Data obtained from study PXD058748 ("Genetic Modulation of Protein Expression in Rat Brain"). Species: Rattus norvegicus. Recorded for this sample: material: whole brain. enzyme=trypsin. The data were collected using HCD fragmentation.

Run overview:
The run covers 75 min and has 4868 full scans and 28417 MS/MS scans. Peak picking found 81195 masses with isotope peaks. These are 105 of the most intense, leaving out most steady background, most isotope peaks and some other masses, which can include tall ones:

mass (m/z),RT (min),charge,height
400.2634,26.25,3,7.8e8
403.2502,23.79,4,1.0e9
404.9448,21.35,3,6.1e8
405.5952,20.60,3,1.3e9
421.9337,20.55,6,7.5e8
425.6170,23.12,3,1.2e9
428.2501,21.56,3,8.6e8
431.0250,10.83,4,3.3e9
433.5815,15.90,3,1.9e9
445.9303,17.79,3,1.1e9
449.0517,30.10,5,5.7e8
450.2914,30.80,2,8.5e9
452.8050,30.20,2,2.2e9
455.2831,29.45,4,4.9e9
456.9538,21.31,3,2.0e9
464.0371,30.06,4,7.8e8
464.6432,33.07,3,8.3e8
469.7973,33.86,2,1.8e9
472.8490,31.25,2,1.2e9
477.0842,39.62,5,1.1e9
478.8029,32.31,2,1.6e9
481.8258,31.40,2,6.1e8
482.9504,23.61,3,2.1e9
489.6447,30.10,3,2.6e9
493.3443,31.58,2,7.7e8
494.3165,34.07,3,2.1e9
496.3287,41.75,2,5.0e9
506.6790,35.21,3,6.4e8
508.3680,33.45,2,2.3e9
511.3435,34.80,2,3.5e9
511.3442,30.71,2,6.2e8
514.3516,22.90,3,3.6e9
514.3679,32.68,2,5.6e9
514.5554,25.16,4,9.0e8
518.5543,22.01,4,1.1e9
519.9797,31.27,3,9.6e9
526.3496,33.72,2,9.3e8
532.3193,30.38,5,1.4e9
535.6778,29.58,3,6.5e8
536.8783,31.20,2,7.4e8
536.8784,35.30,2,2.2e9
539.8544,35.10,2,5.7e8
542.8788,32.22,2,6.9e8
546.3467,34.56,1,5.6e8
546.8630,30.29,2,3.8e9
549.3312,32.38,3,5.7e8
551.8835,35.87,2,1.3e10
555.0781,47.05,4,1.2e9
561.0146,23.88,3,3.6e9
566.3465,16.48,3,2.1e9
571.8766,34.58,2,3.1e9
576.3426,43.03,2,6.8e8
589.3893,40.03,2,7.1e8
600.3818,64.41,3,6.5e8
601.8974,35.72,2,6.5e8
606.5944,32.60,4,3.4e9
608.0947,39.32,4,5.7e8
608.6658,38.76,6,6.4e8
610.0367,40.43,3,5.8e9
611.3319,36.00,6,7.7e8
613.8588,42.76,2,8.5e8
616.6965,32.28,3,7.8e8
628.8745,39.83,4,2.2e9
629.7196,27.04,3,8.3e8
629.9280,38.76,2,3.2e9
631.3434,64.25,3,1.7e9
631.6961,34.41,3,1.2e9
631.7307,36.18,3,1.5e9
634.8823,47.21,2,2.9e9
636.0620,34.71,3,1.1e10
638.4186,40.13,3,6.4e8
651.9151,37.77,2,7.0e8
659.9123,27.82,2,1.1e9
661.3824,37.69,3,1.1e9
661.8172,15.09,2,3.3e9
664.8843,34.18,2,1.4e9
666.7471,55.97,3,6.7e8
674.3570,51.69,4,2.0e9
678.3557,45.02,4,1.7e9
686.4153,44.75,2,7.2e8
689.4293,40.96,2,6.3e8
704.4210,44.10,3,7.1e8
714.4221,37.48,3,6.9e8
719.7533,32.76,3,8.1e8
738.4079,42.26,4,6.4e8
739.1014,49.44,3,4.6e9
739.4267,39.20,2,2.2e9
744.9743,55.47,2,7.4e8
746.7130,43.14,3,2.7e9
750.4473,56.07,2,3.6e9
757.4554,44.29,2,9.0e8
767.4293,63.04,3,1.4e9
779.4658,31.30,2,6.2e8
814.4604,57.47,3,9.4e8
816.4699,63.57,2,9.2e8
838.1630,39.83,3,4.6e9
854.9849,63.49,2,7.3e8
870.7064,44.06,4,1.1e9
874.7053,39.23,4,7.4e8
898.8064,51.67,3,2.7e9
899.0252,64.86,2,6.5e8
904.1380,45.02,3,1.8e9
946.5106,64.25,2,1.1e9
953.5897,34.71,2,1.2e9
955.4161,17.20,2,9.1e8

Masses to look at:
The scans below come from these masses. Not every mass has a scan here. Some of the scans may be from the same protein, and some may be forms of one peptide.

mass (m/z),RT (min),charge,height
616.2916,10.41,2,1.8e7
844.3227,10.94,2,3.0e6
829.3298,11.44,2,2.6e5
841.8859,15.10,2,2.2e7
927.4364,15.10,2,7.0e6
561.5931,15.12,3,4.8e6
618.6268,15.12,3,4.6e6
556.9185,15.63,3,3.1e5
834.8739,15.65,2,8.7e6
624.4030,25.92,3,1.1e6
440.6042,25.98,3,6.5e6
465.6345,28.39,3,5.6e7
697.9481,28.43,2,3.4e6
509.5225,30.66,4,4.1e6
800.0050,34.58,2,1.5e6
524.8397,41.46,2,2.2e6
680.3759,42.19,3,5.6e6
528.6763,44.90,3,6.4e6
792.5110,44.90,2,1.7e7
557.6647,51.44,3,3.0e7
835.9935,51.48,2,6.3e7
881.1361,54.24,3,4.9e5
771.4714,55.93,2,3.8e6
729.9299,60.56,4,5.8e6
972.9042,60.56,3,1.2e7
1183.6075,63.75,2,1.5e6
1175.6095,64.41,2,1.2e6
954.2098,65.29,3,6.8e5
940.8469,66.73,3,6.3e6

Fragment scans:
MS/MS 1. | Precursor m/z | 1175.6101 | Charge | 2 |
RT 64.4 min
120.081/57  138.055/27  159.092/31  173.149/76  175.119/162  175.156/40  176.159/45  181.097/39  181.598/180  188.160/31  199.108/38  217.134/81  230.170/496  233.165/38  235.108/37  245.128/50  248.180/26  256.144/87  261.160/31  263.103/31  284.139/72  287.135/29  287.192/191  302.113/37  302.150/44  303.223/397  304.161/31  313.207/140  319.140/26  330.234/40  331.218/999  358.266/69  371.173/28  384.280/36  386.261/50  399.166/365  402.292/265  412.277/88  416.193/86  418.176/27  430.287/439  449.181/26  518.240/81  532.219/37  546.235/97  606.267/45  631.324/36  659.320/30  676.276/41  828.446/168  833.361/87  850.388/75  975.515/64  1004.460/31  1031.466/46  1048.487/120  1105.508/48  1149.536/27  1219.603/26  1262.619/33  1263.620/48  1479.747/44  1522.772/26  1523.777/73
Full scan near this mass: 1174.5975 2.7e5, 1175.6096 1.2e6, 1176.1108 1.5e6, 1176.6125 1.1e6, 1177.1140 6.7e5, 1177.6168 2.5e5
Likeliest peptide: (+229.16)-TVPWDFLLTPTPFGNMER
Certainty: high, 99%
Peak labels: 120.081 immonium F, 159.092 immonium W, 175.119 y1, 181.097 internal TP-H2O, 199.108 internal TP, 217.134 internal PF-CO, 230.170 intact tag, 233.165 internal FL-CO, 235.108 internal DF-CO, 245.128 internal PF, 256.144 internal PW-CO, 261.160 internal FL, 263.103 internal DF, 284.139 internal PW, 287.135 y2-NH3, 302.113 internal WD, 302.150 internal PFG, 303.223 a1, 304.161 y2, 319.140 internal FGN, 331.218 b1, 399.166 internal PWD, 402.292 a2, 412.277 b2-H2O, 416.193 internal PFGN, 418.176 y3-NH3, 430.287 b2, 449.181 internal WDF, 532.219 y4-NH3, 546.235 internal PWDF, 606.267 y5, 659.320 internal PWDFL, 676.276 internal PFGNME, 828.446 b5, 833.361 y7-NH3, 850.388 y7, 975.515 b6, 1031.466 y9-NH3, 1048.487 y9, 1149.536 y10, 1262.619 y11, 1263.620 y11 13C, 1522.772 y13

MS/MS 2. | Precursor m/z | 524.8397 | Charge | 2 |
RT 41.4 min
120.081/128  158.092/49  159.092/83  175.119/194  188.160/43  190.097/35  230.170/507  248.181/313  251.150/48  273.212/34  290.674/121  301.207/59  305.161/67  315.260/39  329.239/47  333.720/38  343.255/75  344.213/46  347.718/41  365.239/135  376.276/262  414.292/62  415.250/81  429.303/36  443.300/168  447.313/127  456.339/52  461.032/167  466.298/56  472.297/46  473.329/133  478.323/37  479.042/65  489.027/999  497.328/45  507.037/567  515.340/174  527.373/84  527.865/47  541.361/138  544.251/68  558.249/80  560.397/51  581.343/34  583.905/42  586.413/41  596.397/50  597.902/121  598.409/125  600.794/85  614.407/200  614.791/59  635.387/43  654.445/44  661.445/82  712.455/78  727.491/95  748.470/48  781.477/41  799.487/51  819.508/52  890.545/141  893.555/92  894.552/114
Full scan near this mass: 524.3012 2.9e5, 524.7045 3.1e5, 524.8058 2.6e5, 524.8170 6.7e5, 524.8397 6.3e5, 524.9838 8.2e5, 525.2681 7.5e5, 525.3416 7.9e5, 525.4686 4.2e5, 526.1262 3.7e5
Likeliest peptide: (+229.16)-AITVLFR
Certainty: high, 99%
Peak labels: 120.081 immonium F, 158.092 y1-NH3, 175.119 y1, 230.170 intact tag, 273.212 a1, 301.207 b1, 305.161 y2-NH3, 414.292 b2, 497.328 b3-H2O, 515.340 b3, 586.413 a4, 596.397 b4-H2O, 614.407 b4, 635.387 y5, 727.491 b5, 748.470 y6

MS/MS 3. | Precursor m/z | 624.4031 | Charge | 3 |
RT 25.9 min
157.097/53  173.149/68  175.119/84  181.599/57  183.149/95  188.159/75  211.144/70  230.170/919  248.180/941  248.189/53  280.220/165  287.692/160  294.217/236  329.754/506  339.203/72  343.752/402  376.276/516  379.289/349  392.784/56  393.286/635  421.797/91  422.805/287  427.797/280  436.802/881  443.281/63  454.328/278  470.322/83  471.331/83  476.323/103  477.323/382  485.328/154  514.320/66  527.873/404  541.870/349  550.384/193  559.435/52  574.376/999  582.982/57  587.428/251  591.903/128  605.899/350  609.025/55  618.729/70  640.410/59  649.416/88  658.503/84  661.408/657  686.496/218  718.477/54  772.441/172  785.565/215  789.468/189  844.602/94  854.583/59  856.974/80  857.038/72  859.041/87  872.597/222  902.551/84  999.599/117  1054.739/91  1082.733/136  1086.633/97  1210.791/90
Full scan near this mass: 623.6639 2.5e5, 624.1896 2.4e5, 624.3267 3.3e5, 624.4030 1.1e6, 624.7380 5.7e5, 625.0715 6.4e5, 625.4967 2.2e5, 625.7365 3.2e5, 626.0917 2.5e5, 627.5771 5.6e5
Likeliest peptide: (+229.16)-K(+229.16)VVSPLQSPTK(+229.16)
Certainty: high, 99%
Peak labels: 183.149 internal PL-CO, 211.144 internal PL, 230.170 intact tag, 287.692 y3^2+, 294.217 b1^2+, 339.203 internal PLQ, 343.752 b2^2+, 376.276 y1, 393.286 b3^2+, 427.797 b4-H2O^2+, 436.802 b4^2+, 476.323 b5-H2O^2+, 477.323 y2, 485.328 b5^2+, 541.870 b6^2+, 559.435 a1, 574.376 y3, 587.428 b1, 605.899 b7^2+, 618.729 prec-NH3^3+, 640.410 b8-H2O^2+, 649.416 b8^2+, 658.503 a2, 661.408 y4, 686.496 b2, 772.441 y5-NH3, 785.565 b3, 789.468 y5, 844.602 a4, 854.583 b4-H2O, 872.597 b4, 902.551 y6, 999.599 y7, 1054.739 a6, 1082.733 b6, 1086.633 y8, 1210.791 b7

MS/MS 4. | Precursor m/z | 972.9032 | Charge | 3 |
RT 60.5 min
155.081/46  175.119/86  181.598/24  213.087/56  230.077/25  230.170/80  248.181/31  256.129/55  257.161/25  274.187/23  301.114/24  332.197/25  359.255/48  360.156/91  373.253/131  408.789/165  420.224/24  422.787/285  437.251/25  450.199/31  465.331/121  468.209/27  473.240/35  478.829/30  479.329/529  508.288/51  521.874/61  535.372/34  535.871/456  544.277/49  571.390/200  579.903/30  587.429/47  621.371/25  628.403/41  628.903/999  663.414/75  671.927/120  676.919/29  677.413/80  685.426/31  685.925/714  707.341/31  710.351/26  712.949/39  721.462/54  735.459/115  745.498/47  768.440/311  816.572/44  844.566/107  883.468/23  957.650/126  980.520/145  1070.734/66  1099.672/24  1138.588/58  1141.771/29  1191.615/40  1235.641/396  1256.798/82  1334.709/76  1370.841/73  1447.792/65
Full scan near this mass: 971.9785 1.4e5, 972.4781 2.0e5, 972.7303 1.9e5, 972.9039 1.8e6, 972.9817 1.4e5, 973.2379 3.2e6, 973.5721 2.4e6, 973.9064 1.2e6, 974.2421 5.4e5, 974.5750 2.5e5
Likeliest peptide: (+229.16)-K(+229.16)GTVLLADNVIVPGTPDFLAYVR
Certainty: high, 99%
Peak labels: 155.081 internal PG, 175.119 y1, 213.087 internal PD, 230.077 internal DN, 230.170 intact tag, 256.129 internal PGT, 257.161 y2-NH3, 274.187 y2, 301.114 internal ADN, 332.197 internal FLA, 360.156 internal PDF, 373.253 b3^2+, 420.224 y3-NH3, 422.787 b4^2+, 437.251 y3, 468.209 internal PGTPD, 473.240 internal PDFL, 479.329 b5^2+, 508.288 y4, 535.871 b6^2+, 544.277 internal PDFLA, 571.390 b7^2+, 587.429 b1, 621.371 y5, 628.903 b8^2+, 676.919 b9-H2O^2+, 677.413 b9-NH3^2+, 685.925 b9^2+, 707.341 internal PDFLAY, 735.459 b10^2+, 745.498 b3, 768.440 y6, 816.572 a4, 844.566 b4, 883.468 y7, 957.650 b5, 980.520 y8, 1070.734 b6, 1138.588 y10, 1141.771 b7, 1235.641 y11, 1256.798 b8, 1334.709 y12, 1370.841 b9, 1447.792 y13

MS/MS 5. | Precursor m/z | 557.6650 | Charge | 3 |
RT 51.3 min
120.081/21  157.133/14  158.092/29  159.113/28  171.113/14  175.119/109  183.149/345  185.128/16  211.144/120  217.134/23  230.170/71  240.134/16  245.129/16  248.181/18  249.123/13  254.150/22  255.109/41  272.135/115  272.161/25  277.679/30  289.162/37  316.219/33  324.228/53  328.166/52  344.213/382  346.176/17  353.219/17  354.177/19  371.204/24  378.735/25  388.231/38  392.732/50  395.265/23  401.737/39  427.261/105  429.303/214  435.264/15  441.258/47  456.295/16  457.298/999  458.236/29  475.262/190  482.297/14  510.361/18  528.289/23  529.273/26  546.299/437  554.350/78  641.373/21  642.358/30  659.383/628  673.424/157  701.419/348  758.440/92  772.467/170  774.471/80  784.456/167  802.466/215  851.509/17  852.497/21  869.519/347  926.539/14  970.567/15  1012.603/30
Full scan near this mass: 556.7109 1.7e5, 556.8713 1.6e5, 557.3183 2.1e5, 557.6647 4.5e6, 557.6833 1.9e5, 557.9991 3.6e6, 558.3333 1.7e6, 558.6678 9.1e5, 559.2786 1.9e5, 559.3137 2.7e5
Likeliest peptide: (+229.16)-NLPFTPILASVNR
Certainty: high, 99%
Peak labels: 120.081 immonium F, 157.133 internal LA-CO, 158.092 y1-NH3, 175.119 y1, 183.149 internal LP-CO, 185.128 internal LA, 211.144 internal LP, 217.134 internal PF-CO, 230.170 intact tag, 245.129 internal PF, 249.123 internal FT, 254.150 internal LAS-H2O, 272.135 y2-NH3, 272.161 internal LAS, 289.162 y2, 316.219 a1, 324.228 internal PIL, 328.166 internal PFT-H2O, 344.213 b1, 346.176 internal PFT, 371.204 y3-NH3, 388.231 y3, 395.265 internal PILA, 429.303 a2, 435.264 y8^2+, 457.298 b2, 458.236 y4-NH3, 475.262 y4, 482.297 internal PILAS, 528.289 y5-H2O, 529.273 y5-NH3, 546.299 y5, 554.350 b3, 641.373 y6-H2O, 642.358 y6-NH3, 659.383 y6, 673.424 a4, 701.419 b4, 772.467 y7, 774.471 a5, 784.456 b5-H2O, 802.466 b5, 851.509 y8-H2O, 852.497 y8-NH3, 869.519 y8, 970.567 y9, 1012.603 b7

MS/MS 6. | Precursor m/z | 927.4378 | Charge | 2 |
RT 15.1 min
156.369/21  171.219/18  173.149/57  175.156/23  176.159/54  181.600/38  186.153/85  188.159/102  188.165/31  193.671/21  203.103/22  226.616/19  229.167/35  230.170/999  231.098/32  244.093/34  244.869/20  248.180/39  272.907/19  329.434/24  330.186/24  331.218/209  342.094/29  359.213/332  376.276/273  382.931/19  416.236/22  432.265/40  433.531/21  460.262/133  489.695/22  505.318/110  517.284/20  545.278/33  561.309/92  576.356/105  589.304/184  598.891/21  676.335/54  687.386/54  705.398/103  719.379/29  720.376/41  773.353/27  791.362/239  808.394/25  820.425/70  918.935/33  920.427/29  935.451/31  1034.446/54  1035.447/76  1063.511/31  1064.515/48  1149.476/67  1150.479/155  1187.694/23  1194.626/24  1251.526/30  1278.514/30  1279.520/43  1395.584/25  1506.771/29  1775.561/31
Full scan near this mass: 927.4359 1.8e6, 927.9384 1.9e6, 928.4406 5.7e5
Likeliest peptide: (+229.16)-ETESDQDDEAEK(+229.16)
Certainty: high, 99%
Peak labels: 203.103 internal TE-CO, 230.170 intact tag, 231.098 internal TE, 244.093 internal DQ, 331.218 a1, 359.213 b1, 376.276 y1, 432.265 a2, 460.262 b2, 505.318 y2, 561.309 a3, 576.356 y3, 589.304 b3, 676.335 b4, 687.386 y4-H2O, 705.398 y4, 773.353 b5-H2O, 791.362 b5, 820.425 y5, 935.451 y6, 1034.446 b7, 1063.511 y7, 1149.476 b8, 1278.514 b9, 1279.520 b9 13C

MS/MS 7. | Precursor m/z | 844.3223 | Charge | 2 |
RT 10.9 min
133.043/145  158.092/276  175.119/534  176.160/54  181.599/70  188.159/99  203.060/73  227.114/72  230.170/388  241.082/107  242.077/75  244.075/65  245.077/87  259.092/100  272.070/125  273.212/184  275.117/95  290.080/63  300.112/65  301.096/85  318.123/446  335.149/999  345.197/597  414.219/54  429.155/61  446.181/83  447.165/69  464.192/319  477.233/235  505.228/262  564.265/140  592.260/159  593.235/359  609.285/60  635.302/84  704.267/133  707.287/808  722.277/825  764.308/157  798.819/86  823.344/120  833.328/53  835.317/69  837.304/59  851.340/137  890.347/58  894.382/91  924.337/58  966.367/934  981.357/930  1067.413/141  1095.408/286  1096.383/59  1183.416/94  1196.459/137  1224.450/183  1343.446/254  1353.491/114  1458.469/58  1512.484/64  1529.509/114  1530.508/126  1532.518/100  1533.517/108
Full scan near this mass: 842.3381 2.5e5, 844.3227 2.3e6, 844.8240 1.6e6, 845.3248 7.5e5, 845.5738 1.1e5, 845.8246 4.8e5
Likeliest peptide: (+229.16)-DC(+57.02)SDGSDEEEC(+57.02)R
Certainty: high, 99%
Peak labels: 133.043 immonium C(cam), 158.092 y1-NH3, 175.119 y1, 230.170 intact tag, 241.082 internal EE-H2O, 245.077 internal DE, 259.092 internal EE, 272.070 internal EC(+57.02)-H2O, 290.080 internal EC(+57.02), 318.123 y2-NH3, 335.149 y2, 345.197 b1, 446.181 y3-H2O, 447.165 y3-NH3, 464.192 y3, 477.233 a2, 505.228 b2, 564.265 a3, 592.260 b3, 593.235 y4, 704.267 y5-H2O, 707.287 b4, 722.277 y5, 764.308 b5, 823.344 a6, 833.328 b6-H2O, 835.317 prec-H2O^2+, 837.304 y6, 851.340 b6, 924.337 y7, 966.367 b7, 981.357 y8, 1067.413 a8, 1095.408 b8, 1096.383 y9, 1183.416 y10, 1196.459 a9, 1224.450 b9, 1343.446 y11, 1353.491 b10

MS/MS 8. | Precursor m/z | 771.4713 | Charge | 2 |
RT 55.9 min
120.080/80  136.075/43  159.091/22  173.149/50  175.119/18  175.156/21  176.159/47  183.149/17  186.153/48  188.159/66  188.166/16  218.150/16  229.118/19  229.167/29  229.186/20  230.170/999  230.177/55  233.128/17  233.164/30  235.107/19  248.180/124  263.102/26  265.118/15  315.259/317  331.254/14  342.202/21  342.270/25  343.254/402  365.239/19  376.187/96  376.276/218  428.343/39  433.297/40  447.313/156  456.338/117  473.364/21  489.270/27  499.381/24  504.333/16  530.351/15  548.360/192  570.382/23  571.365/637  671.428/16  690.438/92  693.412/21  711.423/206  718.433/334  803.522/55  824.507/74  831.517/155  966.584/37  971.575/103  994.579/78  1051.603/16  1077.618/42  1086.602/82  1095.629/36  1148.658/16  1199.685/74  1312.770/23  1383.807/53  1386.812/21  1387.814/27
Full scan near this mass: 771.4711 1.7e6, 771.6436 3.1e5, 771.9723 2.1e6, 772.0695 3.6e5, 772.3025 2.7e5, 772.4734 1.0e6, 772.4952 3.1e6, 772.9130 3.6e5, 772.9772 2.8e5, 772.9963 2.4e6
Likeliest peptide: (+229.16)-IIDFIYTAK(+229.16)
Certainty: high, 99%
Peak labels: 120.080 immonium F, 136.075 immonium Y, 229.118 internal ID, 230.170 intact tag, 235.107 internal DF-CO, 263.102 internal DF, 265.118 internal YT, 315.259 a1, 343.254 b1, 376.187 internal IDF, 376.276 y1, 428.343 a2, 447.313 y2, 456.338 b2, 489.270 internal IDFI, 530.351 y3-H2O, 548.360 y3, 571.365 b3, 690.438 a4, 693.412 y4-H2O, 711.423 y4, 718.433 b4, 803.522 a5, 824.507 y5, 831.517 b5, 966.584 a6, 971.575 y6, 994.579 b6, 1077.618 b7-H2O, 1086.602 y7, 1095.629 b7, 1148.658 b8-H2O, 1199.685 y8

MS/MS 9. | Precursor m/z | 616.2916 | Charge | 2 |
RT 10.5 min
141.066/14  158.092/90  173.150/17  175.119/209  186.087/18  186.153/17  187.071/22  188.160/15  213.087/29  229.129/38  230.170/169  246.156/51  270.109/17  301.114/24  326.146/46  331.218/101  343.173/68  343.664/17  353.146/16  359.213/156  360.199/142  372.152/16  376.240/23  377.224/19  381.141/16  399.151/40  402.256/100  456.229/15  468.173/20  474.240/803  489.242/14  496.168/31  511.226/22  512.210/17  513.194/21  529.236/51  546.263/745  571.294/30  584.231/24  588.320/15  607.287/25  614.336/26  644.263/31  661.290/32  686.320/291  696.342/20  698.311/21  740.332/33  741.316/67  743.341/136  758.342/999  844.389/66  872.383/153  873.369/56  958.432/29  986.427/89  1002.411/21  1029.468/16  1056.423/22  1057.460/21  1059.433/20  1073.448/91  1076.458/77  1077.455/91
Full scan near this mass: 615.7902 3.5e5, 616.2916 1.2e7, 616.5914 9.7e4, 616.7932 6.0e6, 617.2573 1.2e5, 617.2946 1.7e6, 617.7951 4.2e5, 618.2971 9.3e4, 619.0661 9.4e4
Likeliest peptide: (+229.16)-EDPDGENAR
Certainty: high, 99%
Peak labels: 158.092 y1-NH3, 175.119 y1, 186.087 internal NA, 187.071 internal GE, 213.087 internal DP, 229.129 y2-NH3, 230.170 intact tag, 246.156 y2, 270.109 internal PDG, 301.114 internal GEN, 331.218 a1, 343.173 y3-NH3, 359.213 b1, 360.199 y3, 372.152 internal GENA, 399.151 internal PDGE, 456.229 b2-H2O, 474.240 b2, 489.242 y4, 513.194 internal PDGEN, 529.236 y5-NH3, 546.263 y5, 571.294 b3, 584.231 internal PDGENA, 607.287 prec-H2O^2+, 644.263 y6-NH3, 661.290 y6, 686.320 b4, 740.332 y7-H2O, 741.316 y7-NH3, 743.341 b5, 758.342 y7, 844.389 a6, 872.383 b6, 873.369 y8, 958.432 a7, 986.427 b7, 1029.468 a8, 1057.460 b8

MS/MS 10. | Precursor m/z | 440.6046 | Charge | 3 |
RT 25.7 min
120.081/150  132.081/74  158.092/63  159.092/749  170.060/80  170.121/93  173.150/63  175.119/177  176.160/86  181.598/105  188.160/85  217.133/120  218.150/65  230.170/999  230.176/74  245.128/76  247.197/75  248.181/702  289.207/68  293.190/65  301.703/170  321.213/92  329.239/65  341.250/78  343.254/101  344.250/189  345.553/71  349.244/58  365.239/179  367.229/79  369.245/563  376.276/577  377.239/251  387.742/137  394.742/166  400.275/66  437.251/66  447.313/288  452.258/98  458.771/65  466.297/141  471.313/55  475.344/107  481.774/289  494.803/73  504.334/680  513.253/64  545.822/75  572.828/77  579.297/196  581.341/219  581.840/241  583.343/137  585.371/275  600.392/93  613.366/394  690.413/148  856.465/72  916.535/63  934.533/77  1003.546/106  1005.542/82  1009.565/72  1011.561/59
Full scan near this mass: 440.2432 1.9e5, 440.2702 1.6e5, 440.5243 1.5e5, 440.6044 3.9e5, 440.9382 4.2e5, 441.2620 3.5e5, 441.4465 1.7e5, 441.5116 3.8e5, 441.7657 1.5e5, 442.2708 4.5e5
Likeliest peptide: (+229.16)-RPFWGAK(+229.16)
Certainty: high, 98%
Peak labels: 120.081 immonium F, 159.092 immonium W, 230.170 intact tag, 376.276 y1, 437.251 b5^2+, 447.313 y2, 466.297 b2-NH3, 504.334 y3, 613.366 b3-NH3, 690.413 y4, 856.465 b5-NH3, 934.533 y6

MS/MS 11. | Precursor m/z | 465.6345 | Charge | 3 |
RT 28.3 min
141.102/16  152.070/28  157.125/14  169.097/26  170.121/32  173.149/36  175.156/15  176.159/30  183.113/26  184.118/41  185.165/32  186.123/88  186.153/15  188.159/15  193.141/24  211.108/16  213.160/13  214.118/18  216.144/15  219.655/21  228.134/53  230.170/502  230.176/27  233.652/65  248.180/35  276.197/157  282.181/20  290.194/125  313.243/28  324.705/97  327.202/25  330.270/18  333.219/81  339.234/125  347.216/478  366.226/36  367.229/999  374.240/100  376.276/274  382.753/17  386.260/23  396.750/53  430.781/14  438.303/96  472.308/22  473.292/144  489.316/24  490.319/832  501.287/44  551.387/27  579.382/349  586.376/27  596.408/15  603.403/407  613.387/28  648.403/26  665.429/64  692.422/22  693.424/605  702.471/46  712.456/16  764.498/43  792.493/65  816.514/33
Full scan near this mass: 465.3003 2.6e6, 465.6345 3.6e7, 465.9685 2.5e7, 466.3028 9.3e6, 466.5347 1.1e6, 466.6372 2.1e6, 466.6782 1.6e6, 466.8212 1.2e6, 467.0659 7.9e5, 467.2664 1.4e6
Likeliest peptide: (+229.16)-HVLNVLNK(+229.16)
Certainty: high, 99%
Peak labels: 184.118 b1^2+, 185.165 internal VL-CO, 186.123 internal NV-CO, 213.160 internal VL, 214.118 internal NV, 228.134 internal LN, 230.170 intact tag, 233.652 b2^2+, 290.194 b3^2+, 327.202 internal VLN, 339.234 a1, 347.216 b4^2+, 367.229 b1, 376.276 y1, 396.750 b5^2+, 438.303 a2, 472.308 y2-H2O, 473.292 y2-NH3, 490.319 y2, 551.387 a3, 579.382 b3, 586.376 y3-NH3, 603.403 y3, 665.429 a4, 693.424 b4, 702.471 y4, 764.498 a5, 792.493 b5, 816.514 y5

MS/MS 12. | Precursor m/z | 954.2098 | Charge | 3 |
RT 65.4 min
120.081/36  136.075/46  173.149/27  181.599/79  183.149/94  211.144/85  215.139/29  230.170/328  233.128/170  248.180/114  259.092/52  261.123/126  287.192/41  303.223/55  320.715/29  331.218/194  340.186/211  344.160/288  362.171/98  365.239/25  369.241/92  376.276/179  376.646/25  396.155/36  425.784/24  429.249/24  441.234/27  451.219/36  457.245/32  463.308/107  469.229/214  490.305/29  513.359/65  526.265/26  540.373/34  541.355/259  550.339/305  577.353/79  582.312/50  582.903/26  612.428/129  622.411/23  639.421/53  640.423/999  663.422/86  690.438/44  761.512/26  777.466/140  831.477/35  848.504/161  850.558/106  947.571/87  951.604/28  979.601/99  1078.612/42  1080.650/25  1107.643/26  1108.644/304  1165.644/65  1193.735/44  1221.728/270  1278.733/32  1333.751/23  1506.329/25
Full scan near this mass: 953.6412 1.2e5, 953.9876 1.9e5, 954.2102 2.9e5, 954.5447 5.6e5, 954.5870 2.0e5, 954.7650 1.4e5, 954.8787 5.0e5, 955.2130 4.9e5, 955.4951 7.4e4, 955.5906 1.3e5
Likeliest peptide: (+229.16)-TPIVPLEELPYTLSMVANISSK(+229.16)
Certainty: high, 99%
Peak labels: 136.075 immonium Y, 183.149 internal PI-CO, 211.144 internal PI, 215.139 internal TL, 230.170 intact tag, 233.128 internal PY-CO, 259.092 internal EE, 261.123 internal PY, 303.223 a1, 331.218 b1, 340.186 internal PLE, 344.160 internal PYT-H2O, 362.171 internal PYT, 376.276 y1, 463.308 y2, 469.229 internal PLEE, 513.359 a3, 541.355 b3, 550.339 y3, 582.312 internal PLEEL, 612.428 a4, 622.411 b4-H2O, 640.423 b4, 663.422 y4, 777.466 y5, 831.477 y6-NH3, 848.504 y6, 850.558 b6, 947.571 y7, 951.604 a7, 979.601 b7, 1078.612 y8, 1080.650 a8, 1108.644 b8, 1165.644 y9, 1193.735 a9, 1221.728 b9, 1278.733 y10

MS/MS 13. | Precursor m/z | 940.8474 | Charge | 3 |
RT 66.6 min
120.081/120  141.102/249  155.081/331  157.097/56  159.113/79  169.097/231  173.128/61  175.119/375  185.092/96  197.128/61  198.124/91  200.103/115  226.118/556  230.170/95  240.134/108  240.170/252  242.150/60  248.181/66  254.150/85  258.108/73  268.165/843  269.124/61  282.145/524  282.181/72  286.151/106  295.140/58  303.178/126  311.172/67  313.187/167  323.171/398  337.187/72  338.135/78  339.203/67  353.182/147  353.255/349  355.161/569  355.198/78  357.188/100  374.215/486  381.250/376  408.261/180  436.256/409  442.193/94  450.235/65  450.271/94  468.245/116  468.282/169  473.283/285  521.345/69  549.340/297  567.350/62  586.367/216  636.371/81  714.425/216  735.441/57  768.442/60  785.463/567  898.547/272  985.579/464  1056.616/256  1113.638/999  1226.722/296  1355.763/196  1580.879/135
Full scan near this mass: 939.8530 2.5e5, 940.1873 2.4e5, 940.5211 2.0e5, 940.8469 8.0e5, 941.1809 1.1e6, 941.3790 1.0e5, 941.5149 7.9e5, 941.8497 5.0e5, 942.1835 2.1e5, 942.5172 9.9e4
Likeliest peptide: (+42.01)-AAPAPGLISVFSSPQELGASLAQLVAQR
Certainty: high, 99%
Peak labels: 120.081 immonium F, 141.102 internal AP-CO, 155.081 internal PG, 157.097 a2, 169.097 internal AP, 175.119 y1, 185.092 b2, 198.124 internal PQ-CO, 200.103 internal AQ, 226.118 internal PQ, 240.134 internal APA, 242.150 internal QL, 254.150 a3, 258.108 internal QE, 268.165 internal PGL, 282.145 b3, 286.151 y2-NH3, 303.178 y2, 313.187 internal LAQ, 323.171 internal PAPG, 337.187 internal APAP, 339.203 internal APGL, 353.182 b4, 355.161 internal PQE, 357.188 y3-NH3, 374.215 y3, 381.250 internal PGLI, 436.256 internal PAPGL, 442.193 internal SPQE, 450.235 b5, 468.245 internal PQEL, 468.282 internal PGLIS, 473.283 y4, 549.340 internal PAPGLI, 567.350 internal PGLISV, 586.367 y5, 714.425 y6, 768.442 y7-NH3, 785.463 y7, 898.547 y8, 985.579 y9, 1056.616 y10, 1113.638 y11, 1226.722 y12, 1355.763 y13, 1580.879 y15

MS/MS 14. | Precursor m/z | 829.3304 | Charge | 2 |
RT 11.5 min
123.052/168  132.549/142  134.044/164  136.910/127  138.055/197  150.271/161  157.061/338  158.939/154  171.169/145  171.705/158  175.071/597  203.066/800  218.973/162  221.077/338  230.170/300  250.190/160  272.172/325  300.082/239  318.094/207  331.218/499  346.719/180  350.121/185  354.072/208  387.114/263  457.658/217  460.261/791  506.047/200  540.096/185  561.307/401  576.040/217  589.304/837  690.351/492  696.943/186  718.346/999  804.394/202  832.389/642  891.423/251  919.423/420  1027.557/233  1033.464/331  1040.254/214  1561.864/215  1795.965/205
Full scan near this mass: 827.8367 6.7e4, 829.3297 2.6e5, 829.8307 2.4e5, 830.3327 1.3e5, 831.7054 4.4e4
Likeliest peptide: (+229.16)-TEEENSNSDSDSD
Certainty: high, 99%
Peak labels: 134.044 y1, 203.066 y2-H2O, 221.077 y2, 230.170 intact tag, 318.094 y3-H2O, 331.218 b1, 460.261 b2, 561.307 a3, 589.304 b3, 690.351 a4, 718.346 b4, 804.394 a5, 832.389 b5, 891.423 a6, 919.423 b6, 1033.464 b7

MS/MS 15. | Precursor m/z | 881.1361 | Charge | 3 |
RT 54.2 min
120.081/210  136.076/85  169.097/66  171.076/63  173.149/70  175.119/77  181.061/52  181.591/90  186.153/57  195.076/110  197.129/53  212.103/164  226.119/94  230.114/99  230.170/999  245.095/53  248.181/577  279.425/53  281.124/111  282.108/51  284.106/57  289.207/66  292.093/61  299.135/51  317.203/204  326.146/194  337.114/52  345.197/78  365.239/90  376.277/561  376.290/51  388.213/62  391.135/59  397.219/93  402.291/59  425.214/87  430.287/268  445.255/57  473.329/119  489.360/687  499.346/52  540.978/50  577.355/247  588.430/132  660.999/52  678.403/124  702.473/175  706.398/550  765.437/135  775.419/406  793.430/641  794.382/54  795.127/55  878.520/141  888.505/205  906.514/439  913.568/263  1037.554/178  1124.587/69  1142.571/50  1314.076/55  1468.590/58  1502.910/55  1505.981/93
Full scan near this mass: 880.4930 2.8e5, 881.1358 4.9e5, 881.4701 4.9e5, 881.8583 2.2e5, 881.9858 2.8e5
Likeliest peptide: (+229.16)-SLFESIMSTQSSSNPNNVLK(+229.16)
Certainty: high, 99%
Peak labels: 120.081 immonium F, 212.103 internal NP, 230.114 internal TQ, 230.170 intact tag, 281.124 internal SNP-H2O, 289.207 a1, 299.135 internal SNP, 317.203 b1, 326.146 internal NPN, 376.277 y1, 402.291 a2, 425.214 internal PNNV, 430.287 b2, 489.360 y2, 577.355 b3, 588.430 y3, 678.403 a4, 702.473 y4, 706.398 b4, 765.437 a5, 775.419 b5-H2O, 793.430 b5, 878.520 a6, 888.505 b6-H2O, 906.514 b6, 913.568 y6, 1037.554 b7, 1124.587 b8

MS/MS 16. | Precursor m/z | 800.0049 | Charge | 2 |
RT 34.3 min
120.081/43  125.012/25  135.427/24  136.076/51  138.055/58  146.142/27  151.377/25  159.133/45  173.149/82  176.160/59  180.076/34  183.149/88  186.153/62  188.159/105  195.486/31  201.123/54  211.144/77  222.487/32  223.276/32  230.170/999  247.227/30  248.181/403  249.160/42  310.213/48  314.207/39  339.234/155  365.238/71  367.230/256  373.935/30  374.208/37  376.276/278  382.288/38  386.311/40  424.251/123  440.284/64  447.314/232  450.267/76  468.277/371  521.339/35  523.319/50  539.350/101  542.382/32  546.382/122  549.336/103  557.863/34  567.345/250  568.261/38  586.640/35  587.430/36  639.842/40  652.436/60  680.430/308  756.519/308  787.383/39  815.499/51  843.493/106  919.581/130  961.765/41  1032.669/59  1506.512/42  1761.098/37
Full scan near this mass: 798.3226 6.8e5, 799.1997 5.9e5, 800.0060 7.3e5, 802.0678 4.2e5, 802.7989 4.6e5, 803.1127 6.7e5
Likeliest peptide: (+229.16)-HTVLYPLVAK(+229.16)
Certainty: high, 99%
Peak labels: 136.076 immonium Y, 183.149 internal PL-CO, 201.123 internal TV, 211.144 internal PL, 230.170 intact tag, 310.213 internal PLV, 314.207 internal TVL, 339.234 a1, 367.230 b1, 374.208 internal LYP, 376.276 y1, 440.284 a2, 447.314 y2, 450.267 b2-H2O, 468.277 b2, 539.350 a3, 546.382 y3, 549.336 b3-H2O, 557.863 y8-NH3^2+, 567.345 b3, 652.436 a4, 680.430 b4, 756.519 y5, 815.499 a5, 843.493 b5, 919.581 y6, 1032.669 y7

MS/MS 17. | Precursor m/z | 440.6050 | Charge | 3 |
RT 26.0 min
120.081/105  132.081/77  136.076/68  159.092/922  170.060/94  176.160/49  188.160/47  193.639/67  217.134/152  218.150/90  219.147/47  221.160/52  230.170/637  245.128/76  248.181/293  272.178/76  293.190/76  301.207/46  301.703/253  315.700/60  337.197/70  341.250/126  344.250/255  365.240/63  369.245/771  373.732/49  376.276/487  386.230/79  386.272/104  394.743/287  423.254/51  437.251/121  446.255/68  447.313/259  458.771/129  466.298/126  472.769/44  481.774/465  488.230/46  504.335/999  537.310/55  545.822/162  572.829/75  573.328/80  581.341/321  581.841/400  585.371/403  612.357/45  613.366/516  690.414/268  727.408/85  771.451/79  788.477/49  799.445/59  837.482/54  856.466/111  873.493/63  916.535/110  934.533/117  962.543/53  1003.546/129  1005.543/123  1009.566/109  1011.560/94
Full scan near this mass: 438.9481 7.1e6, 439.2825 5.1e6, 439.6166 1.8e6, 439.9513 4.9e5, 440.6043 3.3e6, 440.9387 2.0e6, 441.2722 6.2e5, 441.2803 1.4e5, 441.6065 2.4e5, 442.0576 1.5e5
Same precursor as scan 10 and at about the same time. The peaks in common include scan 10's b5^2+, y1, y2, y3, y4 and y6.
Likeliest peptide: (+229.16)-RPFWGAK(+229.16)
Certainty: high, 99%
Peak labels: 120.081 immonium F, 159.092 immonium W, 193.639 b1^2+, 230.170 intact tag, 315.700 b3^2+, 337.197 y4-NH3^2+, 376.276 y1, 386.272 b1, 437.251 b5^2+, 447.313 y2, 466.298 b2-NH3, 472.769 b6^2+, 488.230 internal PFWG, 504.335 y3, 613.366 b3-NH3, 690.414 y4, 799.445 b4-NH3, 837.482 y5, 856.466 b5-NH3, 873.493 b5, 934.533 y6

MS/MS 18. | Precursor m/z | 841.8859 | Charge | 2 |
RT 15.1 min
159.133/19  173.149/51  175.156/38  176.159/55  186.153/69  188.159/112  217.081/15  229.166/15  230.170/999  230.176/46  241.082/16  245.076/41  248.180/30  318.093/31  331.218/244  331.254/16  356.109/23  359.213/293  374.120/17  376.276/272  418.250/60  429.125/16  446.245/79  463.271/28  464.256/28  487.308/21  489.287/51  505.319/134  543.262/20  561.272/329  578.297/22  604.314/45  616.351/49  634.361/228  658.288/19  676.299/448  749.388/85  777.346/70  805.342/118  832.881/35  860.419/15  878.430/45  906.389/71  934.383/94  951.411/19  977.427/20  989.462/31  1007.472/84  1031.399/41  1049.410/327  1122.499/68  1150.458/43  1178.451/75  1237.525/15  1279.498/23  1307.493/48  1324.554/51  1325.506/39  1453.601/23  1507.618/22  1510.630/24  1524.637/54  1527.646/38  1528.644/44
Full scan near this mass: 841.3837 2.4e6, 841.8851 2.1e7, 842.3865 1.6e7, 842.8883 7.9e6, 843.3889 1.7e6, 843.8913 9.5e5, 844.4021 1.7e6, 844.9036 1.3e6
Likeliest peptide: (+229.16)-ESDDEEDEEK(+229.16)
Certainty: high, 99%
Peak labels: 217.081 internal DE-CO, 230.170 intact tag, 245.076 internal DE, 318.093 internal SDD, 331.218 a1, 356.109 internal DEE-H2O, 359.213 b1, 374.120 internal DEE, 376.276 y1, 418.250 a2, 446.245 b2, 487.308 y2-H2O, 505.319 y2, 543.262 b3-H2O, 561.272 b3, 616.351 y3-H2O, 634.361 y3, 658.288 b4-H2O, 676.299 b4, 749.388 y4, 777.346 a5, 805.342 b5, 832.881 prec-H2O^2+, 860.419 y5-H2O, 878.430 y5, 906.389 a6, 934.383 b6, 989.462 y6-H2O, 1007.472 y6, 1031.399 b7-H2O, 1049.410 b7, 1122.499 y7, 1150.458 a8, 1178.451 b8, 1237.525 y8, 1279.498 a9, 1307.493 b9, 1324.554 y9

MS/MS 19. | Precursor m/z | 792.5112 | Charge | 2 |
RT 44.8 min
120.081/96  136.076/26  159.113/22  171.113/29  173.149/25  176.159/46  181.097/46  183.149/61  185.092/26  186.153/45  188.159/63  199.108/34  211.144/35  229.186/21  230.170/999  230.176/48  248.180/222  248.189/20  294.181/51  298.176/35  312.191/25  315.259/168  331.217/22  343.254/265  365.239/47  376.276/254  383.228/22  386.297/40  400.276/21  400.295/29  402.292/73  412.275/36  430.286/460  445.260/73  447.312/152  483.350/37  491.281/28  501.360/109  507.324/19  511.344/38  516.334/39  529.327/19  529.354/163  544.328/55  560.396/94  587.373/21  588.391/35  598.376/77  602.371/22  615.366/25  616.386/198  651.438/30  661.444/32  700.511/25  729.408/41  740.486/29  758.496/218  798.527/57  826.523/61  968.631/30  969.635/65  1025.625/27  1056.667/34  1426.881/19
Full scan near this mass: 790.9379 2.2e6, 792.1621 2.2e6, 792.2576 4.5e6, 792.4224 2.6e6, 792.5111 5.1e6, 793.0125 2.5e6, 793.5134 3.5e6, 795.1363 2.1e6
Likeliest peptide: (+229.16)-LSVSPLPTLAK(+229.16)
Certainty: high, 99%
Peak labels: 171.113 internal PT-CO, 181.097 internal PT-H2O, 183.149 internal PL-CO, 185.092 internal SP, 199.108 internal PT, 211.144 internal PL, 230.170 intact tag, 294.181 internal LPT-H2O, 298.176 internal SPL, 312.191 internal LPT, 315.259 a1, 343.254 b1, 376.276 y1, 383.228 internal PTLA, 402.292 a2, 412.275 b2-H2O, 430.286 b2, 447.312 y2, 501.360 a3, 511.344 b3-H2O, 529.354 b3, 560.396 y3, 588.391 a4, 598.376 b4-H2O, 616.386 b4, 661.444 y4, 740.486 y5-H2O, 758.496 y5, 798.527 a6, 826.523 b6, 968.631 y7

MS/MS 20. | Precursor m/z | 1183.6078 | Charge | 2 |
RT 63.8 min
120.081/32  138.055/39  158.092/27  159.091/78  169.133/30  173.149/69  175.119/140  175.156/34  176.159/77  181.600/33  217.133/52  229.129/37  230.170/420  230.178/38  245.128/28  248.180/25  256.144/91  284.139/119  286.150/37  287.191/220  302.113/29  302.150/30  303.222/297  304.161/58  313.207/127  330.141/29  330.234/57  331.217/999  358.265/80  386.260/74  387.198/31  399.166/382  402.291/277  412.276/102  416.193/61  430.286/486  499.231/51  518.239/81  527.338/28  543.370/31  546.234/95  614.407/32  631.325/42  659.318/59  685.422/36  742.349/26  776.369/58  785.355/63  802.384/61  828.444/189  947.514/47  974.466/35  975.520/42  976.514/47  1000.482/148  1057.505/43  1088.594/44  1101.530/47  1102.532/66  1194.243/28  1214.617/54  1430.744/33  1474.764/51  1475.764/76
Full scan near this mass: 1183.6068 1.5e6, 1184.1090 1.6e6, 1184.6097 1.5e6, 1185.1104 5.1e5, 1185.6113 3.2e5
Compared with scan 1, the neutral mass is about 16.00 Da heavier. Recurring here: that scan's b1, b2, b5, b6, y1 and y2.
Likeliest peptide: (+229.16)-TVPWDFLLTPTPFGNM(+15.99)ER
Certainty: fairly high, 90%
Peak labels: 120.081 immonium F, 158.092 y1-NH3, 159.091 immonium W, 175.119 y1, 217.133 internal PF-CO, 230.170 intact tag, 245.128 internal PF, 256.144 internal PW-CO, 284.139 internal PW, 286.150 y2-H2O, 302.113 internal WD, 302.150 internal PFG, 303.222 a1, 304.161 y2, 331.217 b1, 387.198 y3-CH4SO, 399.166 internal PWD, 402.291 a2, 412.276 b2-H2O, 416.193 internal PFGN, 430.286 b2, 527.338 b3, 546.234 internal PWDF, 659.318 internal PWDFL, 802.384 y7-CH4SO, 828.444 b5, 947.514 a6, 975.520 b6, 1000.482 y9-CH4SO, 1088.594 b7, 1101.530 y10-CH4SO, 1214.617 y11-CH4SO, 1474.764 y13-CH4SO, 1475.764 y13-CH4SO 13C

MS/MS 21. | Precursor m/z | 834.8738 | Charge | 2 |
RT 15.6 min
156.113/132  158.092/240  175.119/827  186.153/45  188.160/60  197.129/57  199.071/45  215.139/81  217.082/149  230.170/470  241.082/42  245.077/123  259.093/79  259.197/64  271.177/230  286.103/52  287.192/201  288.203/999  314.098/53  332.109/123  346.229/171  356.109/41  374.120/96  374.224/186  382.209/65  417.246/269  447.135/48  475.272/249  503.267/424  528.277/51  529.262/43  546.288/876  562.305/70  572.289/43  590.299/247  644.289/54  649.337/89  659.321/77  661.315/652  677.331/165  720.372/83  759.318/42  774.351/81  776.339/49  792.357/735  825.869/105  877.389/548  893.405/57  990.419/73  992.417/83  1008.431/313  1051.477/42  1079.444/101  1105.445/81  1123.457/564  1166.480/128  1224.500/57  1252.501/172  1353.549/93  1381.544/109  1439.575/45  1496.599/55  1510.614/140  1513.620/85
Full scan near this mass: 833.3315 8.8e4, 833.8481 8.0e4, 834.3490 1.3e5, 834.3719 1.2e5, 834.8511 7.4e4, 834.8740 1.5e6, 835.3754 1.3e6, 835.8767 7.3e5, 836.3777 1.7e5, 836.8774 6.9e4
Likeliest peptide: (+229.16)-GSESSDTDDEELR
Certainty: high, 99%
Peak labels: 158.092 y1-NH3, 175.119 y1, 199.071 internal SE-H2O, 217.082 internal SE, 230.170 intact tag, 241.082 internal EE-H2O, 245.077 internal DE, 259.093 internal EE, 259.197 a1, 271.177 y2-NH3, 287.192 b1, 288.203 y2, 314.098 internal DTD-H2O, 332.109 internal DTD, 346.229 a2, 356.109 internal DEE-H2O, 374.120 internal DEE, 374.224 b2, 417.246 y3, 447.135 internal DTDD, 475.272 a3, 503.267 b3, 528.277 y4-H2O, 529.262 y4-NH3, 546.288 y4, 562.305 a4, 572.289 b4-H2O, 590.299 b4, 644.289 y5-NH3, 649.337 a5, 659.321 b5-H2O, 661.315 y5, 677.331 b5, 759.318 y6-NH3, 774.351 b6-H2O, 776.339 y6, 792.357 b6, 825.869 prec-H2O^2+, 877.389 y7, 893.405 b7, 990.419 b8-H2O, 992.417 y8, 1008.431 b8, 1079.444 y9, 1105.445 b9-H2O, 1123.457 b9, 1166.480 y10, 1224.500 a10, 1252.501 b10, 1353.549 a11, 1381.544 b11

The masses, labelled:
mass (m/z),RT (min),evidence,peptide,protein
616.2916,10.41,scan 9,(+229.16)-EDPDGENAR,Myef2
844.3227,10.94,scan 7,(+229.16)-DC(+57.02)SDGSDEEEC(+57.02)R,Cd320
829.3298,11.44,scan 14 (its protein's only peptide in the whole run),(+229.16)-TEEENSNSDSDSD,Cmtm3 (rests on one peptide)
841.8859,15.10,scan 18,(+229.16)-ESDDEEDEEK(+229.16),Tmem132b
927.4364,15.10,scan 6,(+229.16)-ETESDQDDEAEK(+229.16),Ank3
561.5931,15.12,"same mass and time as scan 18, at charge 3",(+229.16)-ESDDEEDEEK(+229.16),Tmem132b
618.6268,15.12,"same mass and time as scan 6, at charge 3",(+229.16)-ETESDQDDEAEK(+229.16),Ank3
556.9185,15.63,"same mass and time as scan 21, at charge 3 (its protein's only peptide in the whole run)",(+229.16)-GSESSDTDDEELR,Pnisr (rests on one peptide)
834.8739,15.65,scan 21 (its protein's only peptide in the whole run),(+229.16)-GSESSDTDDEELR,Pnisr (rests on one peptide)
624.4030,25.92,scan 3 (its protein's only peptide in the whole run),(+229.16)-K(+229.16)VVSPLQSPTK(+229.16),Plekha7 (rests on one peptide)
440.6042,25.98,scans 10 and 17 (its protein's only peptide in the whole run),(+229.16)-RPFWGAK(+229.16),Gdpd2 (rests on one peptide)
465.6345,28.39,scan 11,(+229.16)-HVLNVLNK(+229.16),Gss
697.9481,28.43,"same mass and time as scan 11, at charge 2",(+229.16)-HVLNVLNK(+229.16),Gss
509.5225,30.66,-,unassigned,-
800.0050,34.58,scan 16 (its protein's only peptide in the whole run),(+229.16)-HTVLYPLVAK(+229.16),Aip (rests on one peptide)
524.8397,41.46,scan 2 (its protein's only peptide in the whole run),(+229.16)-AITVLFR,Nalcn (rests on one peptide)
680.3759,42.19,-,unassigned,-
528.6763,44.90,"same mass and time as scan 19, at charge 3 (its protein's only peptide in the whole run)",(+229.16)-LSVSPLPTLAK(+229.16),Plxnb2 (rests on one peptide)
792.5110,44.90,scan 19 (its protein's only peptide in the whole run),(+229.16)-LSVSPLPTLAK(+229.16),Plxnb2 (rests on one peptide)
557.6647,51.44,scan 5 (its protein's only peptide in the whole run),(+229.16)-NLPFTPILASVNR,Slc44a1 (rests on one peptide)
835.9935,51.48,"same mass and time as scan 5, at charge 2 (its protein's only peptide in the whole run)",(+229.16)-NLPFTPILASVNR,Slc44a1 (rests on one peptide)
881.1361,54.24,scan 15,(+229.16)-SLFESIMSTQSSSNPNNVLK(+229.16),Pfas
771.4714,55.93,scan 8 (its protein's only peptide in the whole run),(+229.16)-IIDFIYTAK(+229.16),Klhl13 (rests on one peptide)
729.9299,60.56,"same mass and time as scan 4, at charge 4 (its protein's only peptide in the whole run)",(+229.16)-K(+229.16)GTVLLADNVIVPGTPDFLAYVR,Comt (rests on one peptide)
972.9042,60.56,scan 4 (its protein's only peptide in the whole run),(+229.16)-K(+229.16)GTVLLADNVIVPGTPDFLAYVR,Comt (rests on one peptide)
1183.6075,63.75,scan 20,(+229.16)-TVPWDFLLTPTPFGNM(+15.99)ER,Tmem132b
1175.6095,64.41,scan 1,(+229.16)-TVPWDFLLTPTPFGNMER,Tmem132b
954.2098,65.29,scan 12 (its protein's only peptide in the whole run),(+229.16)-TPIVPLEELPYTLSMVANISSK(+229.16),Vwa5al1 (rests on one peptide)
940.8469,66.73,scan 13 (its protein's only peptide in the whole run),(+42.01)-AAPAPGLISVFSSPQELGASLAQLVAQR,Pgls (rests on one peptide)

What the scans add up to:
- Scans 1, 18 and 20: 2 peptides of Transmembrane protein 132B (Tmem132b, A0A0G2K3D9). These scans cover residues 99-116 and 550-559 of its 1078 residues.